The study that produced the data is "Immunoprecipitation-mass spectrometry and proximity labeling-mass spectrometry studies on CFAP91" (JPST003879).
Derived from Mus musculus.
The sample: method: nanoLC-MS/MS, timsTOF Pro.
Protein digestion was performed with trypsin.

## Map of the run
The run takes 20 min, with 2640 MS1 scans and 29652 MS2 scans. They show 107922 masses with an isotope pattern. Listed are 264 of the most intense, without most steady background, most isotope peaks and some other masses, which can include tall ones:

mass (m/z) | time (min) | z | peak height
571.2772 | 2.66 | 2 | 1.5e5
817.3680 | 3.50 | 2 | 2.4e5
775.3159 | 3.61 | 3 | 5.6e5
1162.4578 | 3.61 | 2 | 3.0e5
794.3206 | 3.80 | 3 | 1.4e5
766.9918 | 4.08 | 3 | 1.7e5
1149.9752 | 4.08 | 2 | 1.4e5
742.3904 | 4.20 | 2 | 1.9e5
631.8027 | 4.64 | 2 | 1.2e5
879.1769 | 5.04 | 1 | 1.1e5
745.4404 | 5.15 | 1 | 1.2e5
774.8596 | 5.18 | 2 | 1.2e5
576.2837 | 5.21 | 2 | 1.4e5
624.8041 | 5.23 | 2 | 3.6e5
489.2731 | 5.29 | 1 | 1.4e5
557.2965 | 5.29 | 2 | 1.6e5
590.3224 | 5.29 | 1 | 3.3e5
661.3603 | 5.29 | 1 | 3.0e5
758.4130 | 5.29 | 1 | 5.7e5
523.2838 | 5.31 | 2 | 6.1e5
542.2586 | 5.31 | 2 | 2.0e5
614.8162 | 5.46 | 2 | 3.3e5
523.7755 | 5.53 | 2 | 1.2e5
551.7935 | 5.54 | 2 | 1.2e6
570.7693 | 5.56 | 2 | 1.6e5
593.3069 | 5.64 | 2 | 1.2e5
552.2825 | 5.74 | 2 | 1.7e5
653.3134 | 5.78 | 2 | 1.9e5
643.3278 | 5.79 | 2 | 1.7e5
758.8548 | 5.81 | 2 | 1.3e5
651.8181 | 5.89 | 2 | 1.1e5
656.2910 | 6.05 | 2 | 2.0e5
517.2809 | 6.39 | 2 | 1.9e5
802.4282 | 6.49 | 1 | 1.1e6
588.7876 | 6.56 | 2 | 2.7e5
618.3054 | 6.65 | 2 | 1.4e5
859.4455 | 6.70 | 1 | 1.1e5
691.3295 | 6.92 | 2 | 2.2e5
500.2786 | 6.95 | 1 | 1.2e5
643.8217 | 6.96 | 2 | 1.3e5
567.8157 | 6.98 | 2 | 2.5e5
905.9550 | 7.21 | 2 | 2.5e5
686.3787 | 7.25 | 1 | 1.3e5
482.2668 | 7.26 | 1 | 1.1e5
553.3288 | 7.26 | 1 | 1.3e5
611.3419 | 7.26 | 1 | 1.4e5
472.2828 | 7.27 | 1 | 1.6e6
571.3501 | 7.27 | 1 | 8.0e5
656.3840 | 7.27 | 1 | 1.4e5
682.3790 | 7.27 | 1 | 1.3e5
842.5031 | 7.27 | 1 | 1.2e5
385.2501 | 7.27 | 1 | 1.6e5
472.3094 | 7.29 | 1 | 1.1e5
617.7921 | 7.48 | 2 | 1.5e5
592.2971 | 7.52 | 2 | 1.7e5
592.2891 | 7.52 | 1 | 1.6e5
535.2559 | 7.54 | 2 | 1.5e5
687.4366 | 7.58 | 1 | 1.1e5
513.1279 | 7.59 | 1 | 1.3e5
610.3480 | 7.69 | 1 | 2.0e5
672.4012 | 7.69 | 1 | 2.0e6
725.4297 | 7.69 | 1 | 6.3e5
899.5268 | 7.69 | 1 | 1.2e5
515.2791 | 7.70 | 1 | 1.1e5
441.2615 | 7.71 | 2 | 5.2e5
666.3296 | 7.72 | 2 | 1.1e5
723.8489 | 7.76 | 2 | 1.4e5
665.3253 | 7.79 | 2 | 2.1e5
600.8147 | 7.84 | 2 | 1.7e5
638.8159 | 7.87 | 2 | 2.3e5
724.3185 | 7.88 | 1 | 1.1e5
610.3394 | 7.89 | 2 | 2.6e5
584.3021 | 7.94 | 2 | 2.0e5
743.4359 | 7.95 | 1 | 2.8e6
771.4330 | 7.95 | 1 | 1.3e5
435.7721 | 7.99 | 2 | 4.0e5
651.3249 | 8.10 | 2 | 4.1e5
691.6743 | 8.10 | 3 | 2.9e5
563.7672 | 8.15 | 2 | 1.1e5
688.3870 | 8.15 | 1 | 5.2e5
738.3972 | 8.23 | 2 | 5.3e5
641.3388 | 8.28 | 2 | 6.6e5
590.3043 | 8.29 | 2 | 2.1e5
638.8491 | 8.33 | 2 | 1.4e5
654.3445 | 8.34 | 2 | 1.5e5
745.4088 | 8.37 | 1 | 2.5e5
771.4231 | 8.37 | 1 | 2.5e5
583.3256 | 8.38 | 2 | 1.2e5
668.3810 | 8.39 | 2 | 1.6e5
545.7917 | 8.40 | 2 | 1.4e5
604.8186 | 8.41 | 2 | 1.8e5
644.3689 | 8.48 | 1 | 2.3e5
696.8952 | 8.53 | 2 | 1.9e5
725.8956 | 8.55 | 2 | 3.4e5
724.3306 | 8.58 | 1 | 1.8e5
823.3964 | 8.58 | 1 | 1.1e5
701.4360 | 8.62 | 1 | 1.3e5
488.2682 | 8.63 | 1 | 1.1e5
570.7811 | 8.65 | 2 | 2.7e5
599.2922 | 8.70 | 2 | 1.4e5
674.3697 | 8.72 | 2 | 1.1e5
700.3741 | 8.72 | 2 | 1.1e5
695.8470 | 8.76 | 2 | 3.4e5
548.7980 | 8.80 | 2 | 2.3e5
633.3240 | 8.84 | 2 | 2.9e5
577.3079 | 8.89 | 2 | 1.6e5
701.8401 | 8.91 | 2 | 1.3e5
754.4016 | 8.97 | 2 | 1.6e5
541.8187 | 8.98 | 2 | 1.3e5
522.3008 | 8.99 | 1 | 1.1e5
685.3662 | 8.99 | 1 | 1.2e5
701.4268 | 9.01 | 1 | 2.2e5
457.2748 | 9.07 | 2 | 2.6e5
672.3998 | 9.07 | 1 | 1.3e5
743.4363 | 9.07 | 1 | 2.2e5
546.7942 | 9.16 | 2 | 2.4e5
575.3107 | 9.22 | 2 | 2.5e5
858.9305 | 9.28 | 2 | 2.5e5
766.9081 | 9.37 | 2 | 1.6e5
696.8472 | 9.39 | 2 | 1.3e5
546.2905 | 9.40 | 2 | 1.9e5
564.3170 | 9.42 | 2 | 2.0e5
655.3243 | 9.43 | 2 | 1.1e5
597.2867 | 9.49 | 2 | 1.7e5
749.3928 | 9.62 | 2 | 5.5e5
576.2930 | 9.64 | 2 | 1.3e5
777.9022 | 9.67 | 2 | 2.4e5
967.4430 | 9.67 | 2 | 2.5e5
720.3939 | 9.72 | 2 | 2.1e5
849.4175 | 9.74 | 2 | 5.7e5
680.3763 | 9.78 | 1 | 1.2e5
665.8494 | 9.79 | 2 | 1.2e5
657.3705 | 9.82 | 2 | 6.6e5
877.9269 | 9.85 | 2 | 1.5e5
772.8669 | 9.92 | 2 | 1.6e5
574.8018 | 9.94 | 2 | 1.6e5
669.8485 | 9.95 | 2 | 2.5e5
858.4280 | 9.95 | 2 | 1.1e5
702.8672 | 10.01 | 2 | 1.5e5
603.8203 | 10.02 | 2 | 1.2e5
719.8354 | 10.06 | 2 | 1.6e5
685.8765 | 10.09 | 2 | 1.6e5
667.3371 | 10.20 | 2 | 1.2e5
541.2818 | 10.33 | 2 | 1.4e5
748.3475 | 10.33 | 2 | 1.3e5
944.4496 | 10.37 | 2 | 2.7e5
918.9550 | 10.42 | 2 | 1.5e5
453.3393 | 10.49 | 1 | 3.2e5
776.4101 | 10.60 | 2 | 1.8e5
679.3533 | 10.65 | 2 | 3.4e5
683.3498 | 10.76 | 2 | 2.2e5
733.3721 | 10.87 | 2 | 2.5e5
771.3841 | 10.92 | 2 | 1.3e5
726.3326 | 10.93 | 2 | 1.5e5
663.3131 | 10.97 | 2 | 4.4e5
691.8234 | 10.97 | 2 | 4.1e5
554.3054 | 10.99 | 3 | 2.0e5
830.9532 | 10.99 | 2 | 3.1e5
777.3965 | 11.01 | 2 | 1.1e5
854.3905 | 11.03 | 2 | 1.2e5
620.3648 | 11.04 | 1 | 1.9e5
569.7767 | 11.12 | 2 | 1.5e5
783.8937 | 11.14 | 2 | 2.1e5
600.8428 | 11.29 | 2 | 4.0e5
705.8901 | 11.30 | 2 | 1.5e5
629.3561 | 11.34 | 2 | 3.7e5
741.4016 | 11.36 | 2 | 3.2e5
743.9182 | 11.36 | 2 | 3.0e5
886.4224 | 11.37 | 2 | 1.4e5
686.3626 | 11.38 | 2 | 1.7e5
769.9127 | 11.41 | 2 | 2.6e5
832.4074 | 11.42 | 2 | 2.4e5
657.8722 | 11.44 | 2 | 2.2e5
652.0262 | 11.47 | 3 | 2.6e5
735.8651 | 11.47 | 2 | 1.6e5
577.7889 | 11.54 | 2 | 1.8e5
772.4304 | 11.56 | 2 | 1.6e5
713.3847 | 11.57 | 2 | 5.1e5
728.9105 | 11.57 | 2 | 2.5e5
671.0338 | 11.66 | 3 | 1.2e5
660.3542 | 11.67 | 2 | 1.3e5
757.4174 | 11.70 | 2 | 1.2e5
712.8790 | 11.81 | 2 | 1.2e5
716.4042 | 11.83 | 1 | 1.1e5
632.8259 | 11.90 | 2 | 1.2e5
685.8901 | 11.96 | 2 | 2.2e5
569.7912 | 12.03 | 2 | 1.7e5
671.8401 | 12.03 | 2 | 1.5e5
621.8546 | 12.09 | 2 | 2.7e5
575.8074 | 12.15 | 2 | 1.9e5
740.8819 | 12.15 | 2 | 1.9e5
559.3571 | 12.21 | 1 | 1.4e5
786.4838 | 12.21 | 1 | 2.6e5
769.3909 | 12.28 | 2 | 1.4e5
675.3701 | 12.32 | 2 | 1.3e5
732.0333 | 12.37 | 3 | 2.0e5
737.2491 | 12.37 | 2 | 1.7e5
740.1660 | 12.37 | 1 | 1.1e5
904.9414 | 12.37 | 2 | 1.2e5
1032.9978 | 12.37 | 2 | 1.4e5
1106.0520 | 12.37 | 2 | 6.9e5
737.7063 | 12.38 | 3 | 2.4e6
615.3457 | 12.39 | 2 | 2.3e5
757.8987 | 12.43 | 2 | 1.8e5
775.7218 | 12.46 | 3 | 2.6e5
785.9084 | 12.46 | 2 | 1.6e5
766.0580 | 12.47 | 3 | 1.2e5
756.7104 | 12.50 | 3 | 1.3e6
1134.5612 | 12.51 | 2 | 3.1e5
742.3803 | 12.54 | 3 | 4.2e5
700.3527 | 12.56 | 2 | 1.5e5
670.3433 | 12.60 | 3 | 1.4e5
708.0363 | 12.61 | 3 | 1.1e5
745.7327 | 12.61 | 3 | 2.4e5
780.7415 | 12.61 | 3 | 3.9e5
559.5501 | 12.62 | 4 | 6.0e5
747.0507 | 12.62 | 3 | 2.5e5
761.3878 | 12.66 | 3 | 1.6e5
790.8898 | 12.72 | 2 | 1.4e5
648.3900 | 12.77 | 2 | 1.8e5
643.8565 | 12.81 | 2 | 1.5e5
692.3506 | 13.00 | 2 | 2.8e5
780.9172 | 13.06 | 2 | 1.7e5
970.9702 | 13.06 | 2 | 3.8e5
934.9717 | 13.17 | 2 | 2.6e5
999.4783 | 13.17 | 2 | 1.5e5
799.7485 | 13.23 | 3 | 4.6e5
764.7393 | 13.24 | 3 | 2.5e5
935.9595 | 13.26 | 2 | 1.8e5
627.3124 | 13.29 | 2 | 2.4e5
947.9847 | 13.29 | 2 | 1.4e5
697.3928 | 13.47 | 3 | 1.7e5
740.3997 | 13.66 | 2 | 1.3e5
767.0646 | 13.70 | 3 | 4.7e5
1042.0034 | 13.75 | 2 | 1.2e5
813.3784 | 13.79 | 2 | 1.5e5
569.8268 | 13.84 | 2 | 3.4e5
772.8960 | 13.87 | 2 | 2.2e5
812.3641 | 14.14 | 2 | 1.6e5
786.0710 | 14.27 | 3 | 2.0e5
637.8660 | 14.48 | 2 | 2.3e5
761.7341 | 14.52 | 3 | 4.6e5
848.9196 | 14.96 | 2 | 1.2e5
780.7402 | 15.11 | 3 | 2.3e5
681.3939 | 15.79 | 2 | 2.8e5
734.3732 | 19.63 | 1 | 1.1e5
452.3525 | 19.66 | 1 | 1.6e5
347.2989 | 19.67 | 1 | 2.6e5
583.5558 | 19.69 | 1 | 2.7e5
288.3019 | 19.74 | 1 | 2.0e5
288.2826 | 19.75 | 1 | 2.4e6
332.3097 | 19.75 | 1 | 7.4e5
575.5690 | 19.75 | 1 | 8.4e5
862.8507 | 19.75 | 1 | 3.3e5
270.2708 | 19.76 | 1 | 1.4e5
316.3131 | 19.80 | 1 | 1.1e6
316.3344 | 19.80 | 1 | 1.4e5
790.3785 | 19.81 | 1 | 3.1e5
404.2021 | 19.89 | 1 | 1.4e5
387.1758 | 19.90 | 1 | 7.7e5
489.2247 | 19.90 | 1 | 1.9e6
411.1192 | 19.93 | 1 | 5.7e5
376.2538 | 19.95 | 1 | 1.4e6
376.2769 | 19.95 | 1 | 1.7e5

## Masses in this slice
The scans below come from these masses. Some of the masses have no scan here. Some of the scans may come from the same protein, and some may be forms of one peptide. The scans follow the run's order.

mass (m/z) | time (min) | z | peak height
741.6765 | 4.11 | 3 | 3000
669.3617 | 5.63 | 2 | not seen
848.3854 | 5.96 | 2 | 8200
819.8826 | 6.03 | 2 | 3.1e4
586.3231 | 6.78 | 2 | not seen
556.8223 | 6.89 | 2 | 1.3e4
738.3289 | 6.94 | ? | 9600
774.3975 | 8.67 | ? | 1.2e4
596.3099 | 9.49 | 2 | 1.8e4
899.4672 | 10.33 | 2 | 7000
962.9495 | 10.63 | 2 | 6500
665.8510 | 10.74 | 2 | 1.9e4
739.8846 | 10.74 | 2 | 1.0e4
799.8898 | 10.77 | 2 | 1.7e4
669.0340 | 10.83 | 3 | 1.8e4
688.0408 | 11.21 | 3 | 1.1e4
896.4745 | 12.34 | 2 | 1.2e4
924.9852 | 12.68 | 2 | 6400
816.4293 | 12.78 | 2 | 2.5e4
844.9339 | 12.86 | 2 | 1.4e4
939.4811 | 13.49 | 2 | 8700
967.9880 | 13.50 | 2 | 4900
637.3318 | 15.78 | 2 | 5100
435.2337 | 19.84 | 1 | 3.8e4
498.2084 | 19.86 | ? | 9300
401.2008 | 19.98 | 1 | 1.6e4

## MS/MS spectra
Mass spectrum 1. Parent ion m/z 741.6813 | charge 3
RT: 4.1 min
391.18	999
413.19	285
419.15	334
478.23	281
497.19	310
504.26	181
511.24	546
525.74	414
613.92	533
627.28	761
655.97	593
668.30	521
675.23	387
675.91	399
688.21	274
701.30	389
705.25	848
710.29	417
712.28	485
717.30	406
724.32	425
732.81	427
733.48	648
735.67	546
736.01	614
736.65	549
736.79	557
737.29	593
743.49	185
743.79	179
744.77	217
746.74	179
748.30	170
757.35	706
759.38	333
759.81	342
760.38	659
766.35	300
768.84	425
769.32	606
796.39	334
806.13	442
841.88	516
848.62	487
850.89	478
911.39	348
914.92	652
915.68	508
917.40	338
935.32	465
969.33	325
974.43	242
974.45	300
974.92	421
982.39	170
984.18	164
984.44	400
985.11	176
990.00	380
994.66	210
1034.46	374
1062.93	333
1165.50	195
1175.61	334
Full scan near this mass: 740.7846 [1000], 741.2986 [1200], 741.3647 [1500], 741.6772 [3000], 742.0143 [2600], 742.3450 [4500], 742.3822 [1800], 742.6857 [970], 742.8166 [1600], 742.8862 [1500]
What each peak is: none made
Proposed sequence: unassigned

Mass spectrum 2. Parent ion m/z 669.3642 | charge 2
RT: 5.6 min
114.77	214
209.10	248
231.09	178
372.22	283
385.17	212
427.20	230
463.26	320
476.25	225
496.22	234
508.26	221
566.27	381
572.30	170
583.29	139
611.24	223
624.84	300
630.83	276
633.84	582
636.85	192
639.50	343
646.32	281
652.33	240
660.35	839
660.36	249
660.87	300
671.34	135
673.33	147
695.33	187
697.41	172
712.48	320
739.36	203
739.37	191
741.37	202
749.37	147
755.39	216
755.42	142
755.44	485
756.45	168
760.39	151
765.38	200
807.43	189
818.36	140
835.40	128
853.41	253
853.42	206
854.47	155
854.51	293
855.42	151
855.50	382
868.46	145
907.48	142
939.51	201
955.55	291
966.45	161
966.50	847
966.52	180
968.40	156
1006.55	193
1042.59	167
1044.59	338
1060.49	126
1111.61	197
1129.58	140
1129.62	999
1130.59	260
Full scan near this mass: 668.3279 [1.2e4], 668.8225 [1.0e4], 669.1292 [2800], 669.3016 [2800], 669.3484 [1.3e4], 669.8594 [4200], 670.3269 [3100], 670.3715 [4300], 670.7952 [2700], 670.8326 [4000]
What each peak is: [(1129.62, "y11"), (966.50, "b10"), (633.84, "y12(2+)"), (755.44, "y7"), (624.84, "y12-18(2+)"), (660.87, "p-18(2+) M+1"), (854.51, "y8"), (955.55, "y9"), (372.22, "y3"), (660.36, "p-18(2+)"), (209.10, "b2"), (427.20, "b9(2+)"), (853.42, "b9"), (1111.61, "y11-18"), (739.37, "b8"), (1042.59, "y10"), (583.29, "b6"), (835.40, "b9-18")]
Proposed sequence: AHSSTVGVNLPQK [high, 99%]
From: Phosphoglycerate kinase 2 (Pgk2, P09041)

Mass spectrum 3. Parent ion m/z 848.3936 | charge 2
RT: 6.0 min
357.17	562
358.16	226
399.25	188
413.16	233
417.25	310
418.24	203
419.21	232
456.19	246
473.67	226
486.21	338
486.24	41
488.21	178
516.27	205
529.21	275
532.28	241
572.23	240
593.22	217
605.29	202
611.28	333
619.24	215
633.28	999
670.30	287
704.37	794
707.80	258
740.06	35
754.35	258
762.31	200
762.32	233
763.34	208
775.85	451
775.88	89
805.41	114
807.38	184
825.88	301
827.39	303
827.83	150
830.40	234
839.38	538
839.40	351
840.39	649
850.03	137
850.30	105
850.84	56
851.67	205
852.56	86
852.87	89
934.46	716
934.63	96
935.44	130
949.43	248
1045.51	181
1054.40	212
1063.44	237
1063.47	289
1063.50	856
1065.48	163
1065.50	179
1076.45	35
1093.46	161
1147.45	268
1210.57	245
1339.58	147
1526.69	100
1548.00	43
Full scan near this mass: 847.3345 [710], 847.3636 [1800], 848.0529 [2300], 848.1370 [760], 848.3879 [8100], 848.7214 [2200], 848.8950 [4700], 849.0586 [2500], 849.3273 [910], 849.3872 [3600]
What each peak is: [(633.28, "b5"), (1063.50, "y9"), (704.37, "y6"), (934.46, "y8"), (357.17, "b3"), (839.40, "p-18(2+)"), (486.21, "b4"), (417.25, "y3"), (670.30, "y11(2+)"), (1210.57, "y10"), (532.28, "y4"), (762.32, "b6"), (763.34, "y13(2+)"), (605.29, "a5"), (399.25, "y3-18"), (1045.51, "y9-18"), (1093.46, "b9"), (1339.58, "y11"), (805.41, "y7")]
Proposed sequence: (+57.02)-LGEEFEETTADNRK [medium, 75%]
From: Fatty acid-binding protein 9 (Fabp9, O08716), if the peptide is right

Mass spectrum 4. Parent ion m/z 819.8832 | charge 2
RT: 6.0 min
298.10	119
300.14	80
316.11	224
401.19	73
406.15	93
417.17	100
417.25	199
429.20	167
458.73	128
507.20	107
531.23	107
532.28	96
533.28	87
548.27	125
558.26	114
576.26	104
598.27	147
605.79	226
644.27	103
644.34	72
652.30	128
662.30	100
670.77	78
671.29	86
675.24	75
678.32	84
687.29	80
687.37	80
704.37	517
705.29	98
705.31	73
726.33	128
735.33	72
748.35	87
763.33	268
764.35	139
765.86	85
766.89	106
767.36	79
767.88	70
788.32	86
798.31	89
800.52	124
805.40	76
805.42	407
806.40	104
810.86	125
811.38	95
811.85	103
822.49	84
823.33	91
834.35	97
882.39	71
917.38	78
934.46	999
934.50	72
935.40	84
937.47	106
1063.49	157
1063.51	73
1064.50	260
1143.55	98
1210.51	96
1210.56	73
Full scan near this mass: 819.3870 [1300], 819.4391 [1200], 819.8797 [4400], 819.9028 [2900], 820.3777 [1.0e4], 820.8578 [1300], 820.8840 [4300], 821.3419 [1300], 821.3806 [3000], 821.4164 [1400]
What each peak is: [(934.46, "y8"), (704.37, "y6"), (805.42, "y7"), (763.33, "y13(2+)"), (605.79, "y10(2+)"), (417.25, "y3"), (429.20, "b4"), (1063.49, "y9"), (726.33, "y12-17(2+)"), (458.73, "y8-18(2+)"), (548.27, "a5"), (558.26, "b5-18"), (507.20, "int. FEET"), (576.26, "b5"), (834.35, "b7"), (532.28, "y4"), (811.38, "p-17(2+)"), (935.40, "b8"), (687.29, "b6-18"), (917.38, "b8-18"), (1210.56, "y10"), (705.31, "b6")]
Proposed sequence: LGEEFEETTADNRK [high, 99%]
From: Fatty acid-binding protein 9 (Fabp9, O08716)

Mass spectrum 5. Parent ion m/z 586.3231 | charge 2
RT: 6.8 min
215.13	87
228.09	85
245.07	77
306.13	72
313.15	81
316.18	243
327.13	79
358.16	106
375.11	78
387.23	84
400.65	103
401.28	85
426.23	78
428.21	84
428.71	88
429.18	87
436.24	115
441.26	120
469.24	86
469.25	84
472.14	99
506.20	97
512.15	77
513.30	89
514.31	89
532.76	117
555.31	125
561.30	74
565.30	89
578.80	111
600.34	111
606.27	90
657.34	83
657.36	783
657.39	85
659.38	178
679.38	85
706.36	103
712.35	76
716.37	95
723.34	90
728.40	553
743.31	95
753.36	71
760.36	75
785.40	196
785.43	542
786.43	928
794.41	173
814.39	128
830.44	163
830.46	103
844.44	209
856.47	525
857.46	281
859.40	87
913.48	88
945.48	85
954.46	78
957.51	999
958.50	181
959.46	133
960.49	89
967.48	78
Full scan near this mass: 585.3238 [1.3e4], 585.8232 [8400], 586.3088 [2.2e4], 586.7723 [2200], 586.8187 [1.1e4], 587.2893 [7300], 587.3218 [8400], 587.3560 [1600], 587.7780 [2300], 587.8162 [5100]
What each peak is: [(957.51, "y11"), (657.36, "y7"), (728.40, "y8"), (785.43, "y9"), (856.47, "y10"), (600.34, "y6"), (387.23, "b4"), (426.23, "b5-18")]
Proposed sequence: TITAGAGSLAPGR [high, 99%]
From: Tudor domain-containing protein 6 (Tdrd6, P61407)

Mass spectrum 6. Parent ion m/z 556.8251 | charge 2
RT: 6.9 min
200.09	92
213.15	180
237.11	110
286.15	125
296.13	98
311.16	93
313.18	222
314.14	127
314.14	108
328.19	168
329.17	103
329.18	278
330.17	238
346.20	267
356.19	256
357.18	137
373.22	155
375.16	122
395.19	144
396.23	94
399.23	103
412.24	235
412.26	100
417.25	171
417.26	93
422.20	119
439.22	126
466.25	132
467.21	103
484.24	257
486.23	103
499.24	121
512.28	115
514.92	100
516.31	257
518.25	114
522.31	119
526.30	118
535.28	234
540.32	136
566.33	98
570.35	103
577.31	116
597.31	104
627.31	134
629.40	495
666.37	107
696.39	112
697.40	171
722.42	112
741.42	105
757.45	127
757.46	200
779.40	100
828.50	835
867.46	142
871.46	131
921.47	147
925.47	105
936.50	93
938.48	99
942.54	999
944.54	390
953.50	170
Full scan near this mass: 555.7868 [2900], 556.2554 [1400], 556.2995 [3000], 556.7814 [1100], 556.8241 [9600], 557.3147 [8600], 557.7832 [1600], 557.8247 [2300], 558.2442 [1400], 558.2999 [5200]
What each peak is: [(942.54, "y9"), (828.50, "y8"), (629.40, "y6"), (329.18, "y3-17"), (346.20, "y3"), (484.24, "b4"), (516.31, "y5"), (356.19, "b3"), (757.46, "y7"), (417.25, "y4"), (328.19, "a3"), (696.39, "b6"), (314.14, "int. NAQ"), (399.23, "y4-18")]
Proposed sequence: (+57.02)-INAQIVAQAK [fairly high, 90%]
From: Phosphoglycerate kinase 2 (Pgk2, P09041)

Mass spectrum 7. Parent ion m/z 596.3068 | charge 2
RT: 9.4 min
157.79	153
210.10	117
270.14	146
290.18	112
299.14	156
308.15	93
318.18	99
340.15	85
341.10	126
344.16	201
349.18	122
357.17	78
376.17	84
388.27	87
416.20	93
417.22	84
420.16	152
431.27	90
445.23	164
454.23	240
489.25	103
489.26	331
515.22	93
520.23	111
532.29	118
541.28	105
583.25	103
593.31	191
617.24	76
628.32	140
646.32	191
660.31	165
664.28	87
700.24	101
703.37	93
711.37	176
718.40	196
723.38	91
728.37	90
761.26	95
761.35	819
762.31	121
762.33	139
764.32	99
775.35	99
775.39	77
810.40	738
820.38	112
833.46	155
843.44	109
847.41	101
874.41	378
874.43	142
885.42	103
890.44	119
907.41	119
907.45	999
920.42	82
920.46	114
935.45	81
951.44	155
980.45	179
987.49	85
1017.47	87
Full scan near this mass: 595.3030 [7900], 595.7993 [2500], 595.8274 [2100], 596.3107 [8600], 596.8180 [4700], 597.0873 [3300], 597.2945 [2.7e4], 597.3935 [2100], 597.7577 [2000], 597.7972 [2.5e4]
What each peak is: [(761.35, "y7"), (660.31, "y6"), (874.43, "y8"), (290.18, "a2"), (318.18, "b2"), (515.22, "y4-17"), (431.27, "b3"), (417.22, "y3"), (775.39, "b7")]
Proposed sequence: (+57.02)-FLITGADQNR [very low, 35%]
From: Enhancer of mRNA-decapping protein 4 (Edc4, Q3UJB9), if the peptide is right

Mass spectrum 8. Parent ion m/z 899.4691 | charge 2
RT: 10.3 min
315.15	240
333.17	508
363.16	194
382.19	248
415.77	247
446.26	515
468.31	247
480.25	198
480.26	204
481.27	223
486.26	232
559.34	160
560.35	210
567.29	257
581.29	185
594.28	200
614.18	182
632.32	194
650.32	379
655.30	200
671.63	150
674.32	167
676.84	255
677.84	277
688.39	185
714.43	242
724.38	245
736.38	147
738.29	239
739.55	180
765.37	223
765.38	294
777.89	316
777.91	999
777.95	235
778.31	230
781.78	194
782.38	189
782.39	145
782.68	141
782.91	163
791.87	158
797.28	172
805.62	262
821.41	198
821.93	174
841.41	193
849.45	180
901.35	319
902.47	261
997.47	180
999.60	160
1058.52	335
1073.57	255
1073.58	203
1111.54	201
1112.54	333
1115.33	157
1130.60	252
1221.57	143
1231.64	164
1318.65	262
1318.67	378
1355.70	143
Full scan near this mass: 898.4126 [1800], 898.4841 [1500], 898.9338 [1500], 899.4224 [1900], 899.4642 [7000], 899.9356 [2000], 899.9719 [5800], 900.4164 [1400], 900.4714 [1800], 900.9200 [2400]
What each peak is: [(777.91, "y16(2+)"), (446.26, "y4"), (650.32, "b6-18"), (1318.67, "y14"), (567.29, "b5"), (676.84, "b14(2+)"), (1130.60, "y12"), (724.38, "b15-18(2+)"), (480.26, "b4"), (1073.58, "y11"), (821.41, "y17(2+)"), (782.38, "b8"), (688.39, "y6"), (997.47, "b11"), (1231.64, "y13"), (559.34, "y5"), (1221.57, "b13-18")]
Proposed sequence: (+57.02)-VSHVSTGGGASLELLEGK [medium, 75%]
From: Phosphoglycerate kinase 2 (Pgk2, P09041) (or a close relative), if the peptide is right

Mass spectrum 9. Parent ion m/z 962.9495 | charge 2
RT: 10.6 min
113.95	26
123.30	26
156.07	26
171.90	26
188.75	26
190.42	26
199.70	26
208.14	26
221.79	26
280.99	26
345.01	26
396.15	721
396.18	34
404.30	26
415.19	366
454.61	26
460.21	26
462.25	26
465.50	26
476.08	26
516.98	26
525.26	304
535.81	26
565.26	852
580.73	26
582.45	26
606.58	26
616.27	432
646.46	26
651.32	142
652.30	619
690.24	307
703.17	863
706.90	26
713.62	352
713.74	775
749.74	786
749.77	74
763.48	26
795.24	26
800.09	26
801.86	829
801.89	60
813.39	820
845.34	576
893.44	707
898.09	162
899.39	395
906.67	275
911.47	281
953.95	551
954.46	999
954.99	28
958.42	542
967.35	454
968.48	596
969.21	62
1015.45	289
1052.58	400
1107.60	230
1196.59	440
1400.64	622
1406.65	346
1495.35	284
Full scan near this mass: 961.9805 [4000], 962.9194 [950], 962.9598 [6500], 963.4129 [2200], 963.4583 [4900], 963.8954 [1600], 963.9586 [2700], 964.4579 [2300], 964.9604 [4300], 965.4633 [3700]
What each peak is: [(954.46, "p-18(2+) M+1"), (565.26, "b6-17"), (893.44, "b9-17"), (1400.64, "y15"), (845.34, "y9"), (953.95, "p-18(2+)"), (958.42, "y10"), (616.27, "y6"), (525.26, "b5"), (1015.45, "y11")]
Proposed sequence: QGPELGSQLGLDGGPGDGDR [fairly high, 90%]
From: Enhancer of mRNA-decapping protein 4 (Edc4, Q3UJB9)

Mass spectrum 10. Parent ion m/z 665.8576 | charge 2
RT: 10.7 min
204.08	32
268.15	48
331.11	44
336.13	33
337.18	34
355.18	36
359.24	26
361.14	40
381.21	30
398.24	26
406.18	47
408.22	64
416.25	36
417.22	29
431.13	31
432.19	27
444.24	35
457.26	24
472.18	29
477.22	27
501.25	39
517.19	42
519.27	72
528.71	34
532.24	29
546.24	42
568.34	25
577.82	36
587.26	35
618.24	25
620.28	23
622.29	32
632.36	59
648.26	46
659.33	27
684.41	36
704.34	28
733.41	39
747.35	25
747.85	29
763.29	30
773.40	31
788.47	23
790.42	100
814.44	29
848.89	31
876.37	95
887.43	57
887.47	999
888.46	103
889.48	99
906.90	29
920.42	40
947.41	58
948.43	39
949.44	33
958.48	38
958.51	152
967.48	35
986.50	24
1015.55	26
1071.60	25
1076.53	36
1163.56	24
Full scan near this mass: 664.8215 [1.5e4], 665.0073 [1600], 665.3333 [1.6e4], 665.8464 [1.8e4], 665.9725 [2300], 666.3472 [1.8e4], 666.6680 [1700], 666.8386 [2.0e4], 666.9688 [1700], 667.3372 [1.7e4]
What each peak is: [(887.47, "y8"), (958.51, "y9"), (790.42, "y7"), (519.27, "y4"), (632.36, "y5"), (733.41, "y6"), (416.25, "a5"), (577.82, "y11-18(2+)"), (444.24, "b5"), (773.40, "y7-17"), (359.24, "y3"), (1071.60, "y10")]
Proposed sequence: ASTLAPGTLC(+57.02)LAR [high, 99%]
From: Tudor domain-containing protein 6 (Tdrd6, P61407)

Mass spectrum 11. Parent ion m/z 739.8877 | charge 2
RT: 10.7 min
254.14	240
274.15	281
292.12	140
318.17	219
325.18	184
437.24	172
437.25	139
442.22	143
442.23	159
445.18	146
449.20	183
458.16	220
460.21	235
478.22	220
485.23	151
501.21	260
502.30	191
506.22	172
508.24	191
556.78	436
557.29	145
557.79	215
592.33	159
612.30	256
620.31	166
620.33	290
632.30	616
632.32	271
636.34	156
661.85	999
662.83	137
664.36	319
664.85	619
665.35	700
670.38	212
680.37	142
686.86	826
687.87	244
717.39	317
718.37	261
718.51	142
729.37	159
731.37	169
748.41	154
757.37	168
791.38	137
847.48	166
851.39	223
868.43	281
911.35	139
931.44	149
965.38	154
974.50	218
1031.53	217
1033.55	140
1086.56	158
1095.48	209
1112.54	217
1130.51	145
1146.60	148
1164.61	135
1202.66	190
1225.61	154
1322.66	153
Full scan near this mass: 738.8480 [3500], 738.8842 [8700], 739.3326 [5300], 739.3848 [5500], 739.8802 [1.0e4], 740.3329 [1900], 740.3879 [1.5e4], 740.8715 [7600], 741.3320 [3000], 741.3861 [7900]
What each peak is: [(661.85, "y11(2+)"), (632.30, "y5"), (556.78, "y9(2+)"), (868.43, "y7"), (851.39, "y7-17"), (1112.54, "y9"), (508.24, "y8(2+)"), (731.37, "y6"), (847.48, "b7"), (592.33, "int. PLPFH"), (1086.56, "b9-18"), (748.41, "b6"), (1225.61, "y10"), (1322.66, "y11")]
Proposed sequence: (+57.02)-VPLPFHVEQEAR [fairly high, 85%]
From: thioredoxin-dependent peroxiredoxin (Prdx4, B1AZS9)

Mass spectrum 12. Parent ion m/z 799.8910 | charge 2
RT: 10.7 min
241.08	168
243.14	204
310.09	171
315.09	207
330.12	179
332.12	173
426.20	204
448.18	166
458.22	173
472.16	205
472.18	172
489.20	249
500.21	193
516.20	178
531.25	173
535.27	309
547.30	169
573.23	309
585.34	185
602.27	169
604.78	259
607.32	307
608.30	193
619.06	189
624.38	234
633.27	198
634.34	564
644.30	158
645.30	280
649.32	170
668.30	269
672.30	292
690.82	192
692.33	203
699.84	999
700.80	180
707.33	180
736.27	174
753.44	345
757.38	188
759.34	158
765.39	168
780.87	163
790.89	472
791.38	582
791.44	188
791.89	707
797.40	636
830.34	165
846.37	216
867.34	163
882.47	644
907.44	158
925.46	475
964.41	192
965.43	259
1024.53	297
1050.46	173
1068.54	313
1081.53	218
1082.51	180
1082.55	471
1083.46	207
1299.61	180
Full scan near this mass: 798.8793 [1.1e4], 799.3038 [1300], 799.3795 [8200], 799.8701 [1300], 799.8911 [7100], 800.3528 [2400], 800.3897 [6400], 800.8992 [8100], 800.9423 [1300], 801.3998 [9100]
What each peak is: [(699.84, "y11(2+)"), (882.47, "y7"), (791.38, "p-17(2+)"), (790.89, "p-18(2+)"), (753.44, "y6"), (1068.54, "y8"), (668.30, "b11-18(2+)"), (624.38, "y5"), (846.37, "b7"), (690.82, "y11-18(2+)"), (531.25, "b5"), (649.32, "y10(2+)")]
Proposed sequence: SLTNDWEEHLQVK [high, 99%]
From: Uncharacterized protein (Q922F6)

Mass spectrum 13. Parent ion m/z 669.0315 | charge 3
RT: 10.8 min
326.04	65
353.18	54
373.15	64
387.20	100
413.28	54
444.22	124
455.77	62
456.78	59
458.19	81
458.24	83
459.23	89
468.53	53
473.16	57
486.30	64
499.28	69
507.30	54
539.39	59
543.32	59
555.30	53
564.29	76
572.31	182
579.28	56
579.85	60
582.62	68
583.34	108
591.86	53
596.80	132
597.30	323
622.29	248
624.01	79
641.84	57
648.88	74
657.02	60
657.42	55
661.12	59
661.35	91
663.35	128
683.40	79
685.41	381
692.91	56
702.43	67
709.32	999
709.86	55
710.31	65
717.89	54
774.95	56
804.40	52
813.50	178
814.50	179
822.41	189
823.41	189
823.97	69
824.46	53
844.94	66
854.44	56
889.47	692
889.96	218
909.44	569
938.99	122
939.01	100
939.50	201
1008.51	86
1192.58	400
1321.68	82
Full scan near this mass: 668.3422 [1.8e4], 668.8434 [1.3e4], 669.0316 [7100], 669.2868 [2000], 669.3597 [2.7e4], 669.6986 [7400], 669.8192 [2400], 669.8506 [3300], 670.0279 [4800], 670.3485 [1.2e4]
What each peak is: [(709.32, "y6"), (889.47, "y16(2+)"), (909.44, "y8"), (1192.58, "y11"), (685.41, "b6"), (622.29, "y5"), (823.41, "y7 M+1"), (822.41, "y7"), (572.31, "b5"), (814.50, "b7 M+1"), (813.50, "b7"), (596.80, "y11(2+)"), (663.35, "p-17(3+)"), (444.22, "int. VAC(+57.02)L"), (583.34, "b11-18(2+)"), (939.01, "y17(2+)"), (387.20, "int. C(+57.02)LI"), (1008.51, "y9"), (458.24, "int. AC(+57.02)LI"), (458.19, "y4-17"), (683.40, "b13-18(2+)"), (648.88, "b12(2+)"), (844.94, "y15-18(2+)"), (455.77, "b8(2+)"), (555.30, "b5-17"), (804.40, "y7-18")]
Proposed sequence: KVAC(+57.02)LIKPSVSISFNGER [high, 99%]
From: Fatty acid-binding protein 9 (Fabp9, O08716)

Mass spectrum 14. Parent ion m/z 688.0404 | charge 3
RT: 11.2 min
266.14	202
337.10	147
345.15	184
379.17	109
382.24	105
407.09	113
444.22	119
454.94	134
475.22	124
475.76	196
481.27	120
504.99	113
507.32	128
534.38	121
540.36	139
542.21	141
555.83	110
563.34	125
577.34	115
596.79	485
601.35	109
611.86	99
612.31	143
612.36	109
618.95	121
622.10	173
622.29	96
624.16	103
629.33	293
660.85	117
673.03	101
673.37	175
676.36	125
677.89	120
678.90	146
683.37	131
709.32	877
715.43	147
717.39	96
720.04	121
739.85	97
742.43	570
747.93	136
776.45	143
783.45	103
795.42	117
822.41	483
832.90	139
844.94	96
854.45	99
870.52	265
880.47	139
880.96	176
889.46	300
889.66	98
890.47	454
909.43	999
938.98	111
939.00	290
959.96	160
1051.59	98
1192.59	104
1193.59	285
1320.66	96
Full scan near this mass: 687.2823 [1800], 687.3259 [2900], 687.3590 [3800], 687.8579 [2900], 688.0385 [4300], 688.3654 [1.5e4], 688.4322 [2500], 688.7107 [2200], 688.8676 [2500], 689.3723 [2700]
Against scan 13, this peptide measures about 57.03 Da heavier. The peaks in common include scan 13's y5, y6, y7, y8, y11, y11(2+), y16(2+) and y17(2+). Shifted by that mass: that scan's b6 to 742.43, b7 to 870.52.
What each peak is: [(909.43, "y8"), (709.32, "y6"), (742.43, "b6"), (596.79, "y11(2+)"), (822.41, "y7"), (889.46, "y16(2+)"), (939.00, "y17(2+)"), (870.52, "b7"), (880.96, "y16-17(2+)"), (612.31, "b5-17"), (880.47, "y16-18(2+)"), (475.22, "y4"), (660.85, "y12(2+)"), (577.34, "b10(2+)"), (612.36, "b11-18(2+) M+1"), (1192.59, "y11"), (611.86, "b11-18(2+)"), (717.39, "y13(2+)"), (622.29, "y5"), (844.94, "y15-18(2+)")]
Proposed sequence: (+57.02)-KVAC(+57.02)LIKPSVSISFNGER [low, 60%]; or K(+57.02)VAC(+57.02)LIKPSVSISFNGER [very low, 25%]
From: Fatty acid-binding protein 9 (Fabp9, O08716)

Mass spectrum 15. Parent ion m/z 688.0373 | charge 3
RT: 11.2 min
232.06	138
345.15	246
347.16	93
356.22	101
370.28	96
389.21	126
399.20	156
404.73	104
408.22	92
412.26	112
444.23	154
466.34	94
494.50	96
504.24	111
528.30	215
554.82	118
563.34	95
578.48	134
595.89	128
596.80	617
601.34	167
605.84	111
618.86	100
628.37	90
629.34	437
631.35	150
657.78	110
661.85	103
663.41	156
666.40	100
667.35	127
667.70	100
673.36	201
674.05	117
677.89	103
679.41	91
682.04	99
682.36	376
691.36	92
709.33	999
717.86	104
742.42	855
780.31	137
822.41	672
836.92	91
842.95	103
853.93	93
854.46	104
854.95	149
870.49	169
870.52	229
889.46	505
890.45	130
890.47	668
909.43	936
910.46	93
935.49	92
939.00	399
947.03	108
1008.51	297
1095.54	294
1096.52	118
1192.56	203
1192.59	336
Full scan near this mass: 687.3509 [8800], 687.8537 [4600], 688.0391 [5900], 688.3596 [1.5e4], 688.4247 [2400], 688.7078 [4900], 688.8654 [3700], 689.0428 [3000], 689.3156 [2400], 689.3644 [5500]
What each peak is: [(709.33, "y6"), (909.43, "y8"), (742.42, "b6"), (822.41, "y7"), (596.80, "y11(2+)"), (889.46, "y16(2+)"), (629.34, "b5"), (939.00, "y17(2+)"), (682.36, "p-17(3+)"), (1192.59, "y11"), (1008.51, "y9"), (1095.54, "y10"), (870.52, "b7"), (601.34, "a5"), (444.23, "int. VAC(+57.02)L"), (412.26, "int. KPSV"), (842.95, "b15-17(2+)"), (682.04, "p-18(3+)"), (935.49, "b17-18(2+)")]
Proposed sequence: (+57.02)-KVAC(+57.02)LIKPSVSISFNGER [low, 45%]; or K(+57.02)VAC(+57.02)LIKPSVSISFNGER [low, 40%]
From: Fatty acid-binding protein 9 (Fabp9, O08716)

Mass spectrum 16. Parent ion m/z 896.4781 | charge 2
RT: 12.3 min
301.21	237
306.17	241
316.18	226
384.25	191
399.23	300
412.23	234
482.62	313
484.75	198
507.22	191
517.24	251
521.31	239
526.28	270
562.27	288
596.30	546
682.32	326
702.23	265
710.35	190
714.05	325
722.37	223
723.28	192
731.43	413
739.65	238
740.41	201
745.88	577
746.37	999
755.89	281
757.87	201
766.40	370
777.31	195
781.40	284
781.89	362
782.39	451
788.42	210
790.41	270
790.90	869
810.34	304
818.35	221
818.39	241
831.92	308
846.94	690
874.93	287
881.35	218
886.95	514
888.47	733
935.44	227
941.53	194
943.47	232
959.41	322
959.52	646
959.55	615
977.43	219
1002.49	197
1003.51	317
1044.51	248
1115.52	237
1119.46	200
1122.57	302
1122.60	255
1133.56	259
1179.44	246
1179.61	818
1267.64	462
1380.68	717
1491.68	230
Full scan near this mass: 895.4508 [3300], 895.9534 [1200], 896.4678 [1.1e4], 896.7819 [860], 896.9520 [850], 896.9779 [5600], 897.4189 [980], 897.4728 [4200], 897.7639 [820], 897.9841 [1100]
What each peak is: [(746.37, "y13-17(2+)"), (1179.61, "y10"), (1380.68, "y12"), (846.94, "y15(2+)"), (959.55, "y8"), (745.88, "y13-18(2+)"), (596.30, "b6-17"), (782.39, "y14-17(2+) M+1"), (731.43, "y6"), (781.89, "y14-17(2+)"), (781.40, "y14-18(2+)"), (790.41, "y14(2+)"), (1122.60, "y9"), (1044.51, "b10-17"), (941.53, "y8-18")]
Proposed sequence: VLAQNSGYDLQETLIK [fairly high, 90%]
From: T-complex protein 1 subunit zeta-2 (Cct6b, Q61390)

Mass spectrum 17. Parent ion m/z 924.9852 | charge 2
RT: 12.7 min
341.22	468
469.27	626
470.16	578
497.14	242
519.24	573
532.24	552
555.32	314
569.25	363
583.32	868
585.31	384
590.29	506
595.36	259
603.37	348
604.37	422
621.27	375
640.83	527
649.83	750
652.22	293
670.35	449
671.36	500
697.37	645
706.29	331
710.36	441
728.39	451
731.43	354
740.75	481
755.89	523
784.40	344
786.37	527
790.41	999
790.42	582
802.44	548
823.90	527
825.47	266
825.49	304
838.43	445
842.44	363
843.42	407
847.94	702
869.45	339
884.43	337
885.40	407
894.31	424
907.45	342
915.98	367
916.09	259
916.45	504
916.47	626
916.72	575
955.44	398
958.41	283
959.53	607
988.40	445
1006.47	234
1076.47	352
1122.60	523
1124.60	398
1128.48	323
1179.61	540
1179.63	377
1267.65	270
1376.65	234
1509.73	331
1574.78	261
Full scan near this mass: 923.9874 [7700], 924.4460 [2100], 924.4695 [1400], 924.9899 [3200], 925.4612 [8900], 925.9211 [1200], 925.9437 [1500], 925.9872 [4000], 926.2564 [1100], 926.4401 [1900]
Relative to scan 16, the neutral mass is about 57.01 Da heavier. Recurring here: that scan's y6, y8, y9, y10 and y14(2+).
What each peak is: [(790.41, "y14(2+)"), (583.32, "b5"), (469.27, "b4"), (916.47, "p-17(2+)"), (959.53, "y8"), (1122.60, "y9"), (341.22, "b3"), (670.35, "b6"), (838.43, "y15-17(2+)"), (1179.63, "y10"), (915.98, "p-18(2+)"), (731.43, "y6"), (603.37, "y5"), (555.32, "a5")]
Proposed sequence: (+57.02)-VLAQNSGYDLQETLIK [medium, 75%]
From: T-complex protein 1 subunit zeta-2 (Cct6b, Q61390), if the peptide is right

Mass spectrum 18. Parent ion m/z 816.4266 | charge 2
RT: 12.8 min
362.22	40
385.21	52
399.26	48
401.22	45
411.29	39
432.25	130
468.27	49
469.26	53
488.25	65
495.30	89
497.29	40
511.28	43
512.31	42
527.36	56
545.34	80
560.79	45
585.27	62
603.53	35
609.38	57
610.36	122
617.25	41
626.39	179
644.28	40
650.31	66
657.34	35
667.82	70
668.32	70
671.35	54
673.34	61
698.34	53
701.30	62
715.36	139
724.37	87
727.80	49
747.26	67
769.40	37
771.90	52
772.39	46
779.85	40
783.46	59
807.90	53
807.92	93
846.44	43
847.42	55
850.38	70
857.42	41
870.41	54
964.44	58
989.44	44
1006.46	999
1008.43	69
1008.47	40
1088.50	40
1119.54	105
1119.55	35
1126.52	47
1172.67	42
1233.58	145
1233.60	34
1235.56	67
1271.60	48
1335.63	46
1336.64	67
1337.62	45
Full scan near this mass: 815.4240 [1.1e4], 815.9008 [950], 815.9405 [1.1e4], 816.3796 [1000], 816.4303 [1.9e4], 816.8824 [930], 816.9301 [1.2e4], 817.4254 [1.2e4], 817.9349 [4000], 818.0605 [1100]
What each peak is: [(1006.46, "y9"), (626.39, "b6"), (715.36, "y13-18(2+)"), (432.25, "y4"), (495.30, "b5-18"), (724.37, "y13(2+)"), (545.34, "y5"), (668.32, "y12(2+) M+1"), (667.82, "y12(2+)"), (807.90, "p-17(2+)"), (771.90, "y14-18(2+)"), (399.26, "b4"), (772.39, "y14-17(2+)"), (989.44, "y9-17"), (846.44, "y8"), (769.40, "b7-17"), (1119.55, "y10"), (1233.60, "y11")]
Proposed sequence: ALITNIC(+57.02)DGELASVR [high, 99%]
From: Tudor domain-containing protein 6 (Tdrd6, P61407)

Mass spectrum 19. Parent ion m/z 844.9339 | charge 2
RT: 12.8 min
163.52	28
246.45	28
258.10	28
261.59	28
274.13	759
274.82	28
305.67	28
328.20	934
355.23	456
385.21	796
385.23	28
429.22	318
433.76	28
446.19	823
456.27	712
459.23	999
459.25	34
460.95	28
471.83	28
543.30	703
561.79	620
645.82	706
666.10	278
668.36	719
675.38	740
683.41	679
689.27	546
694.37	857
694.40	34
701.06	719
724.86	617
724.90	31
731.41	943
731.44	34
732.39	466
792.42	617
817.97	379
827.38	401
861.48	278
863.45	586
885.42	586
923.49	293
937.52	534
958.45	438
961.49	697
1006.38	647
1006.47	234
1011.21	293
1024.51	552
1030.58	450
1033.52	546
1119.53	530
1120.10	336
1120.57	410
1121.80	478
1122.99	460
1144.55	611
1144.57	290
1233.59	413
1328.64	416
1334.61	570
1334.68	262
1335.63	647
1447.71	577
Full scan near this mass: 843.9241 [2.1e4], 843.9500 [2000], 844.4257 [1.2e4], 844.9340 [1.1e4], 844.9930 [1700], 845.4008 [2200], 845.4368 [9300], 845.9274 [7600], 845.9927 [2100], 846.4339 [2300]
What each peak is: [(731.41, "y7"), (456.27, "b4"), (683.41, "b6"), (1447.71, "y13"), (1334.61, "y12"), (1119.53, "y10"), (355.23, "b3"), (958.45, "b8"), (1328.64, "b12"), (1233.59, "y11"), (1006.47, "y9")]
Proposed sequence: (+57.02)-ALITNIC(+57.02)DGELASVR [low, 40%]
From: Tudor domain-containing protein 6 (Tdrd6, P61407), if the peptide is right

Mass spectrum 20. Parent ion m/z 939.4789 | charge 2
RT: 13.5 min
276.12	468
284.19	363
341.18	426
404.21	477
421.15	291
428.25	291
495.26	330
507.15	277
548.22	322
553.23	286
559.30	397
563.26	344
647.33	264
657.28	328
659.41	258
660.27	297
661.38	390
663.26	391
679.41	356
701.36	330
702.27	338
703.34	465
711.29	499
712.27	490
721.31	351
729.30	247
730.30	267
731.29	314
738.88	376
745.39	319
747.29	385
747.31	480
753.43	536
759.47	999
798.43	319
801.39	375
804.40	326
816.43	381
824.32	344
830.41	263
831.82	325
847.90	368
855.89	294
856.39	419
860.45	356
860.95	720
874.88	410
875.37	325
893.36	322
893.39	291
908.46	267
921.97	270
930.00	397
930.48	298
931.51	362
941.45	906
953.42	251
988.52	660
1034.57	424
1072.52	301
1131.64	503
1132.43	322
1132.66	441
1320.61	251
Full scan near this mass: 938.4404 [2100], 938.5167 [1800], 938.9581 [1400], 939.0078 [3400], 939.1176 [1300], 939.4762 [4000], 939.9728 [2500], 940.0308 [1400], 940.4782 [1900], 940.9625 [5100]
What each peak is: [(759.47, "y7"), (860.95, "y16(2+) M+1"), (1131.64, "y10"), (747.31, "b8"), (860.45, "y16(2+)"), (930.48, "p-18(2+)"), (729.30, "b8-18")]
Proposed sequence: GTLGGSNC(+57.02)PFQTTVAVLR [low, 60%]
From: Heme oxygenase 2 (Hmox2, O70252), if the peptide is right

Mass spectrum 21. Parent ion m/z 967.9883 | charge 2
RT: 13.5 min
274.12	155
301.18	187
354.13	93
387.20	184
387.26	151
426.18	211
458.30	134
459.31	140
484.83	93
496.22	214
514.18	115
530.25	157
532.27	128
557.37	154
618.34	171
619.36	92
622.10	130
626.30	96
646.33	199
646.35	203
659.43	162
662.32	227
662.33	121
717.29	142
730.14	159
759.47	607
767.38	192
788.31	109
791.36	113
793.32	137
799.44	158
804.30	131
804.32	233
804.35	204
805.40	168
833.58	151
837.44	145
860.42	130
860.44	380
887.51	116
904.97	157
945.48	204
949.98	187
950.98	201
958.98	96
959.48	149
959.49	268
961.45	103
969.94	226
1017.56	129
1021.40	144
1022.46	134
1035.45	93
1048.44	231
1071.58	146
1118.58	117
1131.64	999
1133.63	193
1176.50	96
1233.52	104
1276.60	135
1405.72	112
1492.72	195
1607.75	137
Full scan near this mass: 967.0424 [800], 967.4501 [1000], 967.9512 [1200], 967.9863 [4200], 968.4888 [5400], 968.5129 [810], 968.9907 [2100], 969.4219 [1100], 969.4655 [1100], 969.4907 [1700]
What each peak is: [(1131.64, "y10"), (759.47, "y7"), (860.44, "y16(2+)"), (804.32, "b8"), (1048.44, "b10"), (646.35, "y11(2+)"), (1492.72, "y13"), (530.25, "b6"), (557.37, "y5"), (387.26, "y3"), (959.48, "p-17(2+)"), (458.30, "y4"), (1017.56, "y9-17"), (1405.72, "y12"), (626.30, "b7-18"), (958.98, "p-18(2+)"), (1176.50, "b11")]
Proposed sequence: (+57.02)-GTLGGSNC(+57.02)PFQTTVAVLR [very low, 35%]
From: Heme oxygenase 2 (Hmox2, O70252), if the peptide is right

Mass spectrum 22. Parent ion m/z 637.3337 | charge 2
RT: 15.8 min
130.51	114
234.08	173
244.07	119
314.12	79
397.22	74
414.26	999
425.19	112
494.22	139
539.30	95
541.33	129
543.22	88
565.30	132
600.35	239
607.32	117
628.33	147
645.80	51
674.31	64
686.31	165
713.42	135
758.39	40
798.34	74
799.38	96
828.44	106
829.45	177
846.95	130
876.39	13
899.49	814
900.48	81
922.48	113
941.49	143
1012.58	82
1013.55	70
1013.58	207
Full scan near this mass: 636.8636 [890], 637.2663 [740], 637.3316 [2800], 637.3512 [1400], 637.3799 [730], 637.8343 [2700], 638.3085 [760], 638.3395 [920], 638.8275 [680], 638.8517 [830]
What each peak is: [(414.26, "y4"), (899.49, "y8"), (600.35, "y5"), (628.33, "p-18(2+)"), (713.42, "y6"), (828.44, "y7"), (543.22, "b5-18"), (1012.58, "y9"), (674.31, "b6")]
Proposed sequence: C(+57.02)TLADIWPLGK [fairly high, 90%]
From: Tudor domain-containing protein 6 (Tdrd6, P61407)

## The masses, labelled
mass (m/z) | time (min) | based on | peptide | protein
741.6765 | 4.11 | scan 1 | not assigned | -
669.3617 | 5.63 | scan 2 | AHSSTVGVNLPQK | Pgk2
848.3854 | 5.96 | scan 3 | (+57.02)-LGEEFEETTADNRK (uncertain) | Fabp9, if the peptide is right
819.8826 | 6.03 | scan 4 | LGEEFEETTADNRK | Fabp9
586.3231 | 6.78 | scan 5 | TITAGAGSLAPGR | Tdrd6
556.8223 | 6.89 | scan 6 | (+57.02)-INAQIVAQAK | Pgk2
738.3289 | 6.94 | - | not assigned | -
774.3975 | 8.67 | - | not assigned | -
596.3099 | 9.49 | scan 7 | (+57.02)-FLITGADQNR (only a guess) | Edc4, if the peptide is right
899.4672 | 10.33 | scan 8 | (+57.02)-VSHVSTGGGASLELLEGK (uncertain) | Pgk2 (or a close relative), if the peptide is right
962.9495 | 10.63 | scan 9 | QGPELGSQLGLDGGPGDGDR | Edc4
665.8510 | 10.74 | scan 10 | ASTLAPGTLC(+57.02)LAR | Tdrd6
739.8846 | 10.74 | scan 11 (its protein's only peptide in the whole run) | (+57.02)-VPLPFHVEQEAR | Prdx4 (rests on one peptide)
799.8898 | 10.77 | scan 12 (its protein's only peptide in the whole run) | SLTNDWEEHLQVK | Uncharacterized protein (Q922F6) (rests on one peptide)
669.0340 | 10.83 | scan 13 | KVAC(+57.02)LIKPSVSISFNGER | Fabp9
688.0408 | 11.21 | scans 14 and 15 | (+57.02)-KVAC(+57.02)LIKPSVSISFNGER (site uncertain) | Fabp9
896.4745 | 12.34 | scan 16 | VLAQNSGYDLQETLIK | Cct6b
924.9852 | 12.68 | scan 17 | (+57.02)-VLAQNSGYDLQETLIK (uncertain) | Cct6b, if the peptide is right
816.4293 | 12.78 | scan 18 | ALITNIC(+57.02)DGELASVR | Tdrd6
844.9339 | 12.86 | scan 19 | (+57.02)-ALITNIC(+57.02)DGELASVR (only a guess) | Tdrd6, if the peptide is right
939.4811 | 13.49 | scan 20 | GTLGGSNC(+57.02)PFQTTVAVLR (uncertain) | Hmox2, if the peptide is right
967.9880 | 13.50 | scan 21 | (+57.02)-GTLGGSNC(+57.02)PFQTTVAVLR (only a guess) | Hmox2, if the peptide is right
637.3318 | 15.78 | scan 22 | C(+57.02)TLADIWPLGK | Tdrd6
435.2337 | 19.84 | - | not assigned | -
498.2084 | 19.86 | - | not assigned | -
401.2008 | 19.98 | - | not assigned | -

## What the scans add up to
- Scans 2 and 6: 2 peptides of Phosphoglycerate kinase 2 (Pgk2, P09041). These scans cover residues 172-184 and 323-332 of its 417 residues. Scan 8 may belong here too.
- Scans 4, 13, 14 and 15: 2 peptides of Fatty acid-binding protein 9 (Fabp9, O08716). These scans cover residues 32-49 and 67-80 of its 132 residues. Scan 3 may belong here too.
- Scans 5, 10, 18 and 22: 4 peptides of Tudor domain-containing protein 6 (Tdrd6, P61407). These scans cover residues 104-116, 606-616, 1036-1048 and 1590-1604 of its 2134 residues. Scan 19 may belong here too.